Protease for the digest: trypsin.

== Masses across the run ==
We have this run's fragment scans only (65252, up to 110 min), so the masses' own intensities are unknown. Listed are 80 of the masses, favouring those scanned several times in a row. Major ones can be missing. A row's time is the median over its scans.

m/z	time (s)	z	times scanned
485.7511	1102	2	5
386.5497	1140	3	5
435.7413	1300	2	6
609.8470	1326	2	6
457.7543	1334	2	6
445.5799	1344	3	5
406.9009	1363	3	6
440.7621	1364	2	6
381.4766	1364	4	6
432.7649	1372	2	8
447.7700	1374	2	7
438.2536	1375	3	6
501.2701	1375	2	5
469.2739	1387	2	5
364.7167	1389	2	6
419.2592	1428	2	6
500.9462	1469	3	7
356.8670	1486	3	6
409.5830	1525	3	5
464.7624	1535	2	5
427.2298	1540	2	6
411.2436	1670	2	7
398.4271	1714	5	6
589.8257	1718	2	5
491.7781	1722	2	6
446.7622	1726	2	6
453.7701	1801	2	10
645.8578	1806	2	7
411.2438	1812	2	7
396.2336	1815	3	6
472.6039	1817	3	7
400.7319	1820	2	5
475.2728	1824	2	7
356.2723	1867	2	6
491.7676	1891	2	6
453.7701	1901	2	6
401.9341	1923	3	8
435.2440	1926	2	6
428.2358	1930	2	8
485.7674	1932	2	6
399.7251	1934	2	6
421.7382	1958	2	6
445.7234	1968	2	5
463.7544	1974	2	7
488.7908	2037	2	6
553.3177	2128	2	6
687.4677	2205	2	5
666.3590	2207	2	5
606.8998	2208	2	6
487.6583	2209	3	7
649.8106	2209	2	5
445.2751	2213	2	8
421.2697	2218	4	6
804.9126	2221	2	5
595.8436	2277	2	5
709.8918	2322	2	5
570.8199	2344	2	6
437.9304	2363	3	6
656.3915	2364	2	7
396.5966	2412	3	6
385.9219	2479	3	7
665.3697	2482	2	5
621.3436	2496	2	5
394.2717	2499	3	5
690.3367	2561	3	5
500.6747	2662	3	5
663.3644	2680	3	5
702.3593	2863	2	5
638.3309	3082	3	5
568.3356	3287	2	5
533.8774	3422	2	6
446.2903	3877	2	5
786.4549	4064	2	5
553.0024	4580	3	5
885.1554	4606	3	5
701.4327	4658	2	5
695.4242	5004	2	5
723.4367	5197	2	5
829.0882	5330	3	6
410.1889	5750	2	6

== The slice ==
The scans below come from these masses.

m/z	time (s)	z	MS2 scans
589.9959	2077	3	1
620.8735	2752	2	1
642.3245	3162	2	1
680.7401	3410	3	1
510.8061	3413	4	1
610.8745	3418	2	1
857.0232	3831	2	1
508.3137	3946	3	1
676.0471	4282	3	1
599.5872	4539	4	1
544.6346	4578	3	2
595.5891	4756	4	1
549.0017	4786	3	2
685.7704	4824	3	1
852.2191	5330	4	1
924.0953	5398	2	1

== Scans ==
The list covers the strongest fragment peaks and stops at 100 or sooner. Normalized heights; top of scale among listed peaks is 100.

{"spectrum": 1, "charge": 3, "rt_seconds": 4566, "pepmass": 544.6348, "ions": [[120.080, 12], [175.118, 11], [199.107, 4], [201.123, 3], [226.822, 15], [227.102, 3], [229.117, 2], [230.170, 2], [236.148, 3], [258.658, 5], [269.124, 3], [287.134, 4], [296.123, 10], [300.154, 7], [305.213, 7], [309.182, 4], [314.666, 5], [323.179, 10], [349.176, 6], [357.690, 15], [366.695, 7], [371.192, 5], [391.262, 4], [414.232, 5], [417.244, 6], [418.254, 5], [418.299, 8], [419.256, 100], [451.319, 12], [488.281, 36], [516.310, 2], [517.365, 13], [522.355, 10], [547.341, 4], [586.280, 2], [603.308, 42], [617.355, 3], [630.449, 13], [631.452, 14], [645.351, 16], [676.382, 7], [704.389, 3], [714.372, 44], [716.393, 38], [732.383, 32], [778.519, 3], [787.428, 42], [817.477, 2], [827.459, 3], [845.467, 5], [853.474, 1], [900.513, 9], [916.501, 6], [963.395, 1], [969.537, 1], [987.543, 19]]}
Candidate sequences:
1. (tmtpro)-NPESLALDAIER (0.99)
Explained peaks: 175.118 -> y1, 199.107 -> PE-CO internal, 201.123 -> SL internal, 227.102 -> PE internal, 229.117 -> LD internal, 287.134 -> y2-NH3, 300.154 -> ALD internal, 305.213 -> cleaved tag, 371.192 -> ALDA internal, 391.262 -> a1, 417.244 -> y3, 419.256 -> b1, 488.281 -> y4, 516.310 -> b2, 586.280 -> y5-NH3, 603.308 -> y5, 617.355 -> a3, 645.351 -> b3, 704.389 -> a4, 714.372 -> b4-H2O, 716.393 -> y6, 732.383 -> b4, 787.428 -> y7, 817.477 -> a5, 827.459 -> b5-H2O, 845.467 -> b5, 900.513 -> y8, 916.501 -> b6, 969.537 -> y9-H2O, 987.543 -> y9

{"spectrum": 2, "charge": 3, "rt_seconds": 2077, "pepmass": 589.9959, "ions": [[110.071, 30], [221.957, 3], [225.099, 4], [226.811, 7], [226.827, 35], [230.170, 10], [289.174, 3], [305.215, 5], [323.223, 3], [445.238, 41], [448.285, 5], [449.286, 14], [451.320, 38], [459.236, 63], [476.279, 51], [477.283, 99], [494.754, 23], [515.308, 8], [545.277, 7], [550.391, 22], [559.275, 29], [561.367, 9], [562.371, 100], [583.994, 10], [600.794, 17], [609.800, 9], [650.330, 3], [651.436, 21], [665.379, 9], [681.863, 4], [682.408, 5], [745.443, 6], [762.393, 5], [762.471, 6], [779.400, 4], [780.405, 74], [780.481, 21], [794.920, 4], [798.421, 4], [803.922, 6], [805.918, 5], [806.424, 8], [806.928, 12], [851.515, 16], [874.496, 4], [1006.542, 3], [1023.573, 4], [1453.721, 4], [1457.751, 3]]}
Candidate sequences:
1. (tmtpro)-TGTTN(deam)HAETVK(tmtpro) (0.99)
Explained peaks: 110.071 -> immonium H, 305.215 -> cleaved tag, 451.320 -> y1, 459.236 -> b6^2+, 494.754 -> b7^2+, 550.391 -> y2, 559.275 -> b8^2+, 583.994 -> precursor-H2O^3+, 600.794 -> b9-H2O^2+, 609.800 -> b9^2+, 650.330 -> b10-H2O^2+, 651.436 -> y3, 665.379 -> b4, 681.863 -> y10^2+, 762.393 -> b5-H2O, 762.471 -> y4-H2O, 780.405 -> b5, 780.481 -> y4, 851.515 -> y5

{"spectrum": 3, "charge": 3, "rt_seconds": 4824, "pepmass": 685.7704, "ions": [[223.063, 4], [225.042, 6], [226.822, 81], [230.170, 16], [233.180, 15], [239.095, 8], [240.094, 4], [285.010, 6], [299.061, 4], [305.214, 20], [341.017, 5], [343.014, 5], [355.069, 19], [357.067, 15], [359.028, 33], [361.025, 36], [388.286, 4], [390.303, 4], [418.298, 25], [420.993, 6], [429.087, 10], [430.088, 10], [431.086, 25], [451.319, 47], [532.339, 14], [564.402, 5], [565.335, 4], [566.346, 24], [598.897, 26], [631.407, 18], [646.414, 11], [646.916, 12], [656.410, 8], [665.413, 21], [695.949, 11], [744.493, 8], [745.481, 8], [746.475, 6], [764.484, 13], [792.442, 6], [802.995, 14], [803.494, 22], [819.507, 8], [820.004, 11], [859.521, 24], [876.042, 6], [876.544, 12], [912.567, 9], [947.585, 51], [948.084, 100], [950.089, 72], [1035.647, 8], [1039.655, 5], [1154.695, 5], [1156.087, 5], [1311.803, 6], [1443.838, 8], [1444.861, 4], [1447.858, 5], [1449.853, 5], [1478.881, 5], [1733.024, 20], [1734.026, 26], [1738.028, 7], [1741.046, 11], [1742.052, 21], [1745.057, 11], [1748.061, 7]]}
Candidate sequences:
1. (tmtpro)-LNVLDK(tmtpro)VVDK(tmtpro) (0.99)
Explained peaks: 305.214 -> cleaved tag, 390.303 -> a1, 418.298 -> b1, 451.319 -> y1, 532.339 -> b2, 566.346 -> y2, 598.897 -> y5^2+, 631.407 -> b3, 646.414 -> b6^2+, 646.916 -> b6^2+ isotope, 656.410 -> y6^2+, 665.413 -> y3, 695.949 -> b7^2+, 744.493 -> b4, 745.481 -> b8^2+, 746.475 -> y4-H2O, 764.484 -> y4, 802.995 -> b9^2+, 803.494 -> b9^2+ isotope, 819.507 -> y9^2+, 820.004 -> y9^2+ isotope, 859.521 -> b5, 1311.803 -> y6

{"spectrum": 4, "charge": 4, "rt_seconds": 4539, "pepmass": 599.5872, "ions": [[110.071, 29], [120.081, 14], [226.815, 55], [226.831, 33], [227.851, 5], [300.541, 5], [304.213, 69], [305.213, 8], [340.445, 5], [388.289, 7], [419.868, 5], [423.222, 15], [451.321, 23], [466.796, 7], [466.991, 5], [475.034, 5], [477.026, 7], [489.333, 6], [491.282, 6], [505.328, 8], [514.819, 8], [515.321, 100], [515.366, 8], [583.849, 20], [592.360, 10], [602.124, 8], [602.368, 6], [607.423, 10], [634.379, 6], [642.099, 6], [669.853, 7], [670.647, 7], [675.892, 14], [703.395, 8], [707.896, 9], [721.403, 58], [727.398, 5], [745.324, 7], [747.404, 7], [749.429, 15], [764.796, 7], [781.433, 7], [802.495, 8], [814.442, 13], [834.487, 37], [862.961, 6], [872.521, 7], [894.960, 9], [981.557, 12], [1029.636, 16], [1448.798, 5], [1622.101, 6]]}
Candidate sequences:
1. (tmtpro)-SLSELFM(ox)THPPLDK(tmtpro)R (0.99)
Explained peaks: 110.071 -> immonium H, 120.081 -> immonium F, 304.213 -> y2^2+, 305.213 -> cleaved tag, 423.222 -> PPLD internal, 466.796 -> y5^2+, 505.328 -> b2, 515.321 -> y6^2+, 583.849 -> y7^2+, 592.360 -> b3, 607.423 -> y2, 634.379 -> y8^2+, 675.892 -> y9-CH4SO^2+, 703.395 -> b4-H2O, 707.896 -> y9^2+, 721.403 -> b4, 749.429 -> y10-CH4SO^2+, 781.433 -> y10^2+, 834.487 -> b5, 894.960 -> b13^2+, 981.557 -> b6, 1029.636 -> y6

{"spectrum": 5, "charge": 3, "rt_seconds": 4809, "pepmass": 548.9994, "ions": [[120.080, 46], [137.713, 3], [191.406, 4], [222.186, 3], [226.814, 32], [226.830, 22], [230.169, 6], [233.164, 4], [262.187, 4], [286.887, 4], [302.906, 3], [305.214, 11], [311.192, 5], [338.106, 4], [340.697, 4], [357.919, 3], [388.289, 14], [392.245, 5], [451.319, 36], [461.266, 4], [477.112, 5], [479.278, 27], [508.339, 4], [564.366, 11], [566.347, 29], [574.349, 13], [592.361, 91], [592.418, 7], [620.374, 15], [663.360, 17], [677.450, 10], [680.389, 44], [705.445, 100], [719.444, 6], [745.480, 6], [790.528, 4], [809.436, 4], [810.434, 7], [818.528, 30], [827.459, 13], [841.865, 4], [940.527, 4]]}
Candidate sequences:
1. (tmtpro)-SSLLLFNDK(tmtpro) (0.99)
Explained peaks: 120.080 -> immonium F, 305.214 -> cleaved tag, 340.697 -> y3^2+, 392.245 -> b1, 451.319 -> y1, 461.266 -> b2-H2O, 479.278 -> b2, 564.366 -> a3, 566.347 -> y2, 574.349 -> b3-H2O, 592.361 -> b3, 663.360 -> y3-NH3, 677.450 -> a4, 680.389 -> y3, 705.445 -> b4, 790.528 -> a5, 810.434 -> y4-NH3, 818.528 -> b5, 827.459 -> y4

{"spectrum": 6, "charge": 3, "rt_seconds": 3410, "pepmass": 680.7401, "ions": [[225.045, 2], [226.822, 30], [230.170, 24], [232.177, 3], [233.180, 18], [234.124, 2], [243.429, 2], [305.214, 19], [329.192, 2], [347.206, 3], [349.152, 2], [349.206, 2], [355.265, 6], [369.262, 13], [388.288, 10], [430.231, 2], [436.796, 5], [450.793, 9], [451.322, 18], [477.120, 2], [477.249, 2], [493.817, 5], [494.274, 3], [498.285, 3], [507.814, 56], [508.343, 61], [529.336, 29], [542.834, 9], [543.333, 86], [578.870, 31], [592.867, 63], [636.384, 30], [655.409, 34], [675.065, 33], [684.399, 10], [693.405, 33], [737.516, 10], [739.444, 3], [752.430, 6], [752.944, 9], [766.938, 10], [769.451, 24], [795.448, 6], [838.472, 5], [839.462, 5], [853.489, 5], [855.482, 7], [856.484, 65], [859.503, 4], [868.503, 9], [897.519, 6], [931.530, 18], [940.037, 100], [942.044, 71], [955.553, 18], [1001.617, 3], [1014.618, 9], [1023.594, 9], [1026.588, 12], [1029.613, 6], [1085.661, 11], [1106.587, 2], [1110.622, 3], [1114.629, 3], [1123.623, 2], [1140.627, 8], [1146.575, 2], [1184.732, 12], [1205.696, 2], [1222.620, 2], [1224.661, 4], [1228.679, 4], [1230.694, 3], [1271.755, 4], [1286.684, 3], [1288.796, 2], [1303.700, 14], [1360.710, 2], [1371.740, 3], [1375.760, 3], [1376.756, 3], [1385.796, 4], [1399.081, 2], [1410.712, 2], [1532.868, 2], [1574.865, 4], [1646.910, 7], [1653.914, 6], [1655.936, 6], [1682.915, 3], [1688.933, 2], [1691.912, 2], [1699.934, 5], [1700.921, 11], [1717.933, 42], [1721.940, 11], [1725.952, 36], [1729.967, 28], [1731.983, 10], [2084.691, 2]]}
Candidate sequences:
1. (tmtpro)-K(tmtpro)YNAVSNFGK(tmtpro) (0.99)
Explained peaks: 305.214 -> cleaved tag, 349.152 -> YNA internal, 369.262 -> b1^2+, 450.793 -> b2^2+, 451.322 -> y1, 507.814 -> b3^2+, 508.343 -> y2, 543.333 -> b4^2+, 592.867 -> b5^2+, 636.384 -> b6^2+, 655.409 -> y3, 675.065 -> precursor-NH3^3+, 684.399 -> b7-H2O^2+, 693.405 -> b7^2+, 737.516 -> b1, 752.430 -> y4-NH3, 766.938 -> b8^2+, 769.451 -> y4, 795.448 -> b9^2+, 838.472 -> y5-H2O, 839.462 -> y5-NH3, 856.484 -> y5, 955.553 -> y6, 1014.618 -> b3, 1026.588 -> y7, 1085.661 -> b4, 1140.627 -> y8, 1184.732 -> b5, 1271.755 -> b6, 1303.700 -> y9, 1385.796 -> b7, 1532.868 -> b8

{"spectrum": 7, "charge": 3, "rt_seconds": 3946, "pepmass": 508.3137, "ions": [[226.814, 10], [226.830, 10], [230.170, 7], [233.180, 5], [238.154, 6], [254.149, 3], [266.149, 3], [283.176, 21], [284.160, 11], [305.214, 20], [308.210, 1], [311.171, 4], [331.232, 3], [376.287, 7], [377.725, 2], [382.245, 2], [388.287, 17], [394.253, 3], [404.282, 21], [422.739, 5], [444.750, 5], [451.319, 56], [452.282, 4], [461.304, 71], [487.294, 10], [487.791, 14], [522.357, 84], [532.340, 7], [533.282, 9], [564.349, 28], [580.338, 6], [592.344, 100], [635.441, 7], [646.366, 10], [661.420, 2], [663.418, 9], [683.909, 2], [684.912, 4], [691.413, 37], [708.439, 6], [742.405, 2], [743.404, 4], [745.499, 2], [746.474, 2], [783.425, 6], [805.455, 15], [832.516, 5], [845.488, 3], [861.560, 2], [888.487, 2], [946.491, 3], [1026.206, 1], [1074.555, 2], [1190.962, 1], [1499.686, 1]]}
Candidate sequences:
1. (tmtpro)-VVMGNGPLK(tmtpro) (0.95)
Explained peaks: 305.214 -> cleaved tag, 331.232 -> y3^2+, 376.287 -> a1, 404.282 -> b1, 451.319 -> y1, 663.418 -> a4, 691.413 -> b4, 805.455 -> b5, 832.516 -> y5
Likely interfering peptide: (tmtpro)-FQYHLFNPR [z=3] - 533.282 -> y4, 580.338 -> b2, 646.366 -> y5, 743.404 -> b3, 783.425 -> y6, 946.491 -> y7

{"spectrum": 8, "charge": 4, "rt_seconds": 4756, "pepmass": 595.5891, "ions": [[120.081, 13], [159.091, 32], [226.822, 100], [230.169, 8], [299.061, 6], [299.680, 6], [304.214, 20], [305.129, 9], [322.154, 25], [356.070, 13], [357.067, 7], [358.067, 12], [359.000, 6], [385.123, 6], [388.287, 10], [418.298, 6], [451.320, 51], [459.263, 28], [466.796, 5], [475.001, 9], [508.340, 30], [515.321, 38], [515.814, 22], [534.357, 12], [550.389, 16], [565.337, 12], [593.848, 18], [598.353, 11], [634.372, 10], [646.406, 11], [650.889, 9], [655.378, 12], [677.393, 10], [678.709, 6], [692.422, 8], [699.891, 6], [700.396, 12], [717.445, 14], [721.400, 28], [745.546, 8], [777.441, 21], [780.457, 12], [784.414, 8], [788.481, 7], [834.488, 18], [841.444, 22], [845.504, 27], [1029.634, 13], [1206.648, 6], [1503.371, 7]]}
Compared with scan 4, the neutral mass is about 15.99 Da lighter. Shared peaks include scan 4's b4, b5, y2^2+, y5^2+, y6, y6^2+ and y8^2+. Shifted by that mass, divided by the ion's charge: that scan's y9^2+ to 699.891.
Candidate sequences:
1. (tmtpro)-SLSELFMTHPPLDK(tmtpro)R (0.98)
Explained peaks: 120.081 -> immonium F, 304.214 -> y2^2+, 466.796 -> y5^2+, 515.321 -> y6^2+, 634.372 -> y8^2+, 699.891 -> y9^2+, 721.400 -> b4, 834.488 -> b5, 1029.634 -> y6

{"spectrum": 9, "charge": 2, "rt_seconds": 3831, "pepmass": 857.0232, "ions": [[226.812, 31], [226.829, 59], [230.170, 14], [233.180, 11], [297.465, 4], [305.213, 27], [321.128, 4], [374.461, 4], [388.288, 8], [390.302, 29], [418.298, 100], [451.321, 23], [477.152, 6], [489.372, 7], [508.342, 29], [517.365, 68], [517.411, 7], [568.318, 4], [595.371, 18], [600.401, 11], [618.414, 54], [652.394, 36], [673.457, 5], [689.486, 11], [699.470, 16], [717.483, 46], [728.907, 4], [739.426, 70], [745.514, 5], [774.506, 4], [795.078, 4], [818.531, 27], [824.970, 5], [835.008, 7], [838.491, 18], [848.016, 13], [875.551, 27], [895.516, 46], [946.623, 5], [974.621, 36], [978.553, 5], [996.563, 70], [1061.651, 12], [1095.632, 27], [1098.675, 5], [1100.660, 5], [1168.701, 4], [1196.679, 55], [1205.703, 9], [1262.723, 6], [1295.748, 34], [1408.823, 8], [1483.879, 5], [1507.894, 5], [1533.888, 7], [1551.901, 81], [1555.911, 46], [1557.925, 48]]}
Candidate sequences:
1. (tmtpro)-LVTVTGVSGSGK(tmtpro) (0.99)
Explained peaks: 305.213 -> cleaved tag, 390.302 -> a1, 418.298 -> b1, 451.321 -> y1, 489.372 -> a2, 508.342 -> y2, 517.365 -> b2, 595.371 -> y3, 600.401 -> b3-H2O, 618.414 -> b3, 652.394 -> y4, 689.486 -> a4, 699.470 -> b4-H2O, 717.483 -> b4, 739.426 -> y5, 818.531 -> b5, 838.491 -> y6, 848.016 -> precursor-H2O^2+, 875.551 -> b6, 895.516 -> y7, 946.623 -> a7, 974.621 -> b7, 978.553 -> y8-H2O, 996.563 -> y8, 1061.651 -> b8, 1095.632 -> y9, 1100.660 -> b9-H2O, 1196.679 -> y10, 1205.703 -> b10, 1262.723 -> b11, 1295.748 -> y11

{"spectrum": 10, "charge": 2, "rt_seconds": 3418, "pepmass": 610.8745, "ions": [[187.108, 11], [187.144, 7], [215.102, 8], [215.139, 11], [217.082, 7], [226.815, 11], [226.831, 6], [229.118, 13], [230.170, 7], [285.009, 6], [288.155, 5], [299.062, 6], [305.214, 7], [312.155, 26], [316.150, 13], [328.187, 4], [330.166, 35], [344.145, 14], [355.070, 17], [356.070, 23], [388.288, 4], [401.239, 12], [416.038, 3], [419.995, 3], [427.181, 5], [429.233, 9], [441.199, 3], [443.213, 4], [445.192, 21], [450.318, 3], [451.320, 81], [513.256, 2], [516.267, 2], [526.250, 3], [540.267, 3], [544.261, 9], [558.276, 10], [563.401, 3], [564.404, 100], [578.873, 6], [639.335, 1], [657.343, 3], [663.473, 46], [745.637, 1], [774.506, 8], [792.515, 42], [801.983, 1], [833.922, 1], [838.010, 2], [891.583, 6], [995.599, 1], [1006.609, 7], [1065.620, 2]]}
Candidate sequences:
1. ITDVEVLK(tmtpro) (0.99)
Explained peaks: 187.108 -> DV-CO internal, 187.144 -> a2, 215.102 -> DV internal, 215.139 -> b2, 217.082 -> TD internal, 229.118 -> VE internal, 305.214 -> cleaved tag, 312.155 -> b3-H2O, 316.150 -> TDV internal, 328.187 -> VEV internal, 330.166 -> b3, 344.145 -> DVE internal, 401.239 -> a4, 429.233 -> b4, 443.213 -> DVEV internal, 445.192 -> TDVE internal, 451.320 -> y1, 540.267 -> b5-H2O, 558.276 -> b5, 564.404 -> y2, 639.335 -> b6-H2O, 657.343 -> b6, 663.473 -> y3, 774.506 -> y4-H2O, 792.515 -> y4, 891.583 -> y5, 1006.609 -> y6

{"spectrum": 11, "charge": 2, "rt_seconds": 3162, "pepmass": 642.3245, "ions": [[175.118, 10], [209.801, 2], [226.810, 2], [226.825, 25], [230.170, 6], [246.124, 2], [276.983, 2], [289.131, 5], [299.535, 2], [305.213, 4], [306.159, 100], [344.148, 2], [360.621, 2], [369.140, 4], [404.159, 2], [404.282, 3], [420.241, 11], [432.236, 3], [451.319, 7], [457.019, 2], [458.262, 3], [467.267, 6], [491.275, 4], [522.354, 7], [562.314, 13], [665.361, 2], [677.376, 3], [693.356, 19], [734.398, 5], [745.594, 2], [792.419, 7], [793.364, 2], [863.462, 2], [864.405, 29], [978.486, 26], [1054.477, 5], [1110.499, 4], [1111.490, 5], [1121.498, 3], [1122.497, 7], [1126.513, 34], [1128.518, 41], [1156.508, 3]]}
Candidate sequences:
1. (tmtpro)-DAAMVADMR (0.99)
Explained peaks: 175.118 -> y1, 289.131 -> y2-NH3, 305.213 -> cleaved tag, 306.159 -> y2, 404.159 -> y3-NH3, 420.241 -> b1, 491.275 -> b2, 562.314 -> b3, 665.361 -> a4, 693.356 -> b4, 792.419 -> b5, 793.364 -> y7, 863.462 -> b6, 864.405 -> y8, 978.486 -> b7

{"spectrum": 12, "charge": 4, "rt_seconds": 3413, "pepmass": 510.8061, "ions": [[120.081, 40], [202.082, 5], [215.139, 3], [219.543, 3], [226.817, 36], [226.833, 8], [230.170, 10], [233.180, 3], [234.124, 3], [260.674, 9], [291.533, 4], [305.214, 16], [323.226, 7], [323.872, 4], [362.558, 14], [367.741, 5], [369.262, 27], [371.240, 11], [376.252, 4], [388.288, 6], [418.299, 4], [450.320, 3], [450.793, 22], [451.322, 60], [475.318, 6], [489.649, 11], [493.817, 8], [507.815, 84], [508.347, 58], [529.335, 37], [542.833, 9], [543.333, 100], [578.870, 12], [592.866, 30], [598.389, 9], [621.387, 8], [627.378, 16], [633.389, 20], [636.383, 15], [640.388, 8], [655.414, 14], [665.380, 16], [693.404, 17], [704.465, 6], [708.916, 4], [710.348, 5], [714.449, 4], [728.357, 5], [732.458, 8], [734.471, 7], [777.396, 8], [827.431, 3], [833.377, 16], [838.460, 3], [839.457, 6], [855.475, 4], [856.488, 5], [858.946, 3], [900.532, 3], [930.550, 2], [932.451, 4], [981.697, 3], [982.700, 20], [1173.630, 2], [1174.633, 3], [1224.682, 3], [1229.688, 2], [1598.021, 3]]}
Same neutral mass as scan 6, in a different charge state and at about the same time. Recurring here: that scan's b4^2+, b5^2+, b6^2+, b7^2+, y1, y2, y3 and y5.
Candidate sequences:
1. (tmtpro)-K(tmtpro)YNAVSNFGK(tmtpro) (0.99)
Explained peaks: 120.081 -> immonium F, 202.082 -> SN internal, 305.214 -> cleaved tag, 369.262 -> b1^2+, 450.793 -> b2^2+, 451.322 -> y1, 507.815 -> b3^2+, 508.347 -> y2, 543.333 -> b4^2+, 592.866 -> b5^2+, 627.378 -> b6-H2O^2+, 636.383 -> b6^2+, 655.414 -> y3, 693.404 -> b7^2+, 839.457 -> y5-NH3, 856.488 -> y5

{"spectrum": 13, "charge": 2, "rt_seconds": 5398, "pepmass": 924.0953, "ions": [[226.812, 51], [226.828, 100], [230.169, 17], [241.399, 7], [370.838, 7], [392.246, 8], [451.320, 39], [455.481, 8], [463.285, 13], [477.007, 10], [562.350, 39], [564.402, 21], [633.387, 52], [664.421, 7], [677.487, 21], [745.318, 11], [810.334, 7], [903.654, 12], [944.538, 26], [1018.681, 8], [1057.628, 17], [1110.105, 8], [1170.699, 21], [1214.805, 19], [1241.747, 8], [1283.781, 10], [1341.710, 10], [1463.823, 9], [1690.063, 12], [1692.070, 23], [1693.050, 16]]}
Candidate sequences:
1. (tmtpro)-SAVAPVDLILLK(tmtpro) (0.99)
Explained peaks: 392.246 -> b1, 451.320 -> y1, 463.285 -> b2, 562.350 -> b3, 564.402 -> y2, 633.387 -> b4, 677.487 -> y3, 903.654 -> y5, 944.538 -> b7, 1018.681 -> y6, 1057.628 -> b8, 1170.699 -> b9, 1214.805 -> y8, 1283.781 -> b10

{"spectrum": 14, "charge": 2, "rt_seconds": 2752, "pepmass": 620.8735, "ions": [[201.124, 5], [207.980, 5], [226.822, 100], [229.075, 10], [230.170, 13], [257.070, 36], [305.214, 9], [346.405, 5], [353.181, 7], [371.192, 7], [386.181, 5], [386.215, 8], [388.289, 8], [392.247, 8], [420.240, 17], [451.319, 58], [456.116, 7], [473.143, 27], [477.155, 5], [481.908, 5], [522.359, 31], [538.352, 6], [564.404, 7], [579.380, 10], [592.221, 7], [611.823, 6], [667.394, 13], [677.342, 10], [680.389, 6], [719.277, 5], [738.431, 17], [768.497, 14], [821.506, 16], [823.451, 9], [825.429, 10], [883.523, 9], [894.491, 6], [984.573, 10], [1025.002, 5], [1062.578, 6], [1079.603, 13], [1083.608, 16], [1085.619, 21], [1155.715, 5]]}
Candidate sequences: unassigned

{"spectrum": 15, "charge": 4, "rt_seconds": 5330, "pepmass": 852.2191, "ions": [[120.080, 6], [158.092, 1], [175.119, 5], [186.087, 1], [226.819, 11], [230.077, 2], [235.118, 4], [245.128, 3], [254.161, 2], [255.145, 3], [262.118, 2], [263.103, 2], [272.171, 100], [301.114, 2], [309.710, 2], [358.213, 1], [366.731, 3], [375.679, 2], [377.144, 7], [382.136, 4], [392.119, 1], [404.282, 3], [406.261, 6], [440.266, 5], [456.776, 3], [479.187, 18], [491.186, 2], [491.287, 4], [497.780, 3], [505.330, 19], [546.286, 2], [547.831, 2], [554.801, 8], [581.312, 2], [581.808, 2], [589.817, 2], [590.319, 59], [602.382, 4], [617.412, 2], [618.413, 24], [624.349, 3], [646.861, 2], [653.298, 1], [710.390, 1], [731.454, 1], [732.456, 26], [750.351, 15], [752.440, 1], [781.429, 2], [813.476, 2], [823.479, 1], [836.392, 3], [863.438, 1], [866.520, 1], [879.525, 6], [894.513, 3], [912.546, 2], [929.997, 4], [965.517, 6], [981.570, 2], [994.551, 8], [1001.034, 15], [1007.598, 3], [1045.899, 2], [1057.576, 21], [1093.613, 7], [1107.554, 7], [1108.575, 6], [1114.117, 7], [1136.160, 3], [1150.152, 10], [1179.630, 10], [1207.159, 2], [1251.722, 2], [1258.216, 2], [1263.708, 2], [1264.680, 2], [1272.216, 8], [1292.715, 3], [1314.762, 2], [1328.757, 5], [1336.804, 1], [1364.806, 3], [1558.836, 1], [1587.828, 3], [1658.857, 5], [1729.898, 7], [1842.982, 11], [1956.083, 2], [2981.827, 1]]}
Candidate sequences:
1. (tmtpro)-TVINFDNAIIAAGSRPIQLPFIPHEDPR (0.99)
Explained peaks: 120.080 -> immonium F, 158.092 -> y1-NH3, 175.119 -> y1, 186.087 -> NA internal, 230.077 -> DN internal, 235.118 -> PH internal, 245.128 -> PF internal, 254.161 -> y2-H2O, 255.145 -> y2-NH3, 262.118 -> NF internal, 263.103 -> FD internal, 272.171 -> y2, 301.114 -> DNA internal, 358.213 -> LPF internal, 375.679 -> y6^2+, 377.144 -> NFD internal, 382.136 -> HED internal, 406.261 -> b1, 479.187 -> PHED internal, 491.186 -> NFDN internal, 505.330 -> b2, 618.413 -> b3, 653.298 -> y5, 732.456 -> b4, 750.351 -> y6, 863.438 -> y7, 879.525 -> b5, 929.997 -> y16^2+, 965.517 -> y17^2+, 994.551 -> b6, 1001.034 -> y18^2+, 1057.576 -> y19^2+, 1093.613 -> b18^2+, 1107.554 -> y9, 1114.117 -> y20^2+, 1150.152 -> b19^2+, 1179.630 -> b8, 1263.708 -> b21-NH3^2+, 1272.216 -> b21^2+, 1292.715 -> b9, 1328.757 -> b22^2+, 1558.836 -> y13

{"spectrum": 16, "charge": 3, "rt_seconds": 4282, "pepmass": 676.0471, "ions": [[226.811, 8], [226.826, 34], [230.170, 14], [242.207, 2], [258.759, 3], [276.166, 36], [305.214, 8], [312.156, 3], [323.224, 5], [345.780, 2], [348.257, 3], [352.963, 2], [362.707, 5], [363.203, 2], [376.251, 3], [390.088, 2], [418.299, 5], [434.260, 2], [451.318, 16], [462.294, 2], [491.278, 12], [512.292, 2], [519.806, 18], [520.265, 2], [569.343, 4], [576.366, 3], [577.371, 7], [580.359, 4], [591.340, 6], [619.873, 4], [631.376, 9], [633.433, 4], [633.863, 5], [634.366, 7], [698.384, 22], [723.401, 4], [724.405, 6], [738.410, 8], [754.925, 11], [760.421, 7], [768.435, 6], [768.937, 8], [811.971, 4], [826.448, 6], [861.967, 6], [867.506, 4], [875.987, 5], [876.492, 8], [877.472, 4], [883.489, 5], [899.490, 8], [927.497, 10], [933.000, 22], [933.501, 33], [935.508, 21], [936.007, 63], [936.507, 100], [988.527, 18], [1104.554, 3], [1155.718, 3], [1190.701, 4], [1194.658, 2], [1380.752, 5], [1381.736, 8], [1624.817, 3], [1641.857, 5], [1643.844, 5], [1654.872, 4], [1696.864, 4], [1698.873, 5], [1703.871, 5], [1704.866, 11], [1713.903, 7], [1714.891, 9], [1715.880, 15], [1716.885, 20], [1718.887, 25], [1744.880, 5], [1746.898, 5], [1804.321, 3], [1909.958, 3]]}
Candidate sequences:
1. (tmtpro)-ADK(tmtpro)DVEELLETR (0.99)
Explained peaks: 276.166 -> y2, 305.214 -> cleaved tag, 348.257 -> a1, 376.251 -> b1, 462.294 -> b3^2+, 491.278 -> b2, 519.806 -> b4^2+, 569.343 -> b5^2+, 631.376 -> y5, 633.863 -> b6^2+, 634.366 -> b6^2+ isotope, 698.384 -> b7^2+, 754.925 -> b8^2+, 760.421 -> y6, 768.435 -> y10^2+, 768.937 -> y10^2+ isotope, 875.987 -> b10^2+, 876.492 -> b10^2+ isotope, 988.527 -> y8

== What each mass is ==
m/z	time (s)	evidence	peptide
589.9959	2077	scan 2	(tmtpro)-TGTTN(deam)HAETVK(tmtpro)
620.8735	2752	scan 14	no label
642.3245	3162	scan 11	(tmtpro)-DAAMVADMR
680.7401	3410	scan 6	(tmtpro)-K(tmtpro)YNAVSNFGK(tmtpro)
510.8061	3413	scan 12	(tmtpro)-K(tmtpro)YNAVSNFGK(tmtpro)
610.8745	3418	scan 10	ITDVEVLK(tmtpro)
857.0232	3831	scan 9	(tmtpro)-LVTVTGVSGSGK(tmtpro)
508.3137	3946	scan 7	(tmtpro)-VVMGNGPLK(tmtpro)
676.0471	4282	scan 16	(tmtpro)-ADK(tmtpro)DVEELLETR
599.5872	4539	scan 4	(tmtpro)-SLSELFM(ox)THPPLDK(tmtpro)R
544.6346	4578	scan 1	(tmtpro)-NPESLALDAIER
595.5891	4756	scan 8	(tmtpro)-SLSELFMTHPPLDK(tmtpro)R
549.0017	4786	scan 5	(tmtpro)-SSLLLFNDK(tmtpro)
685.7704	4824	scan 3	(tmtpro)-LNVLDK(tmtpro)VVDK(tmtpro)
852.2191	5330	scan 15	(tmtpro)-TVINFDNAIIAAGSRPIQLPFIPHEDPR
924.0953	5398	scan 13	(tmtpro)-SAVAPVDLILLK(tmtpro)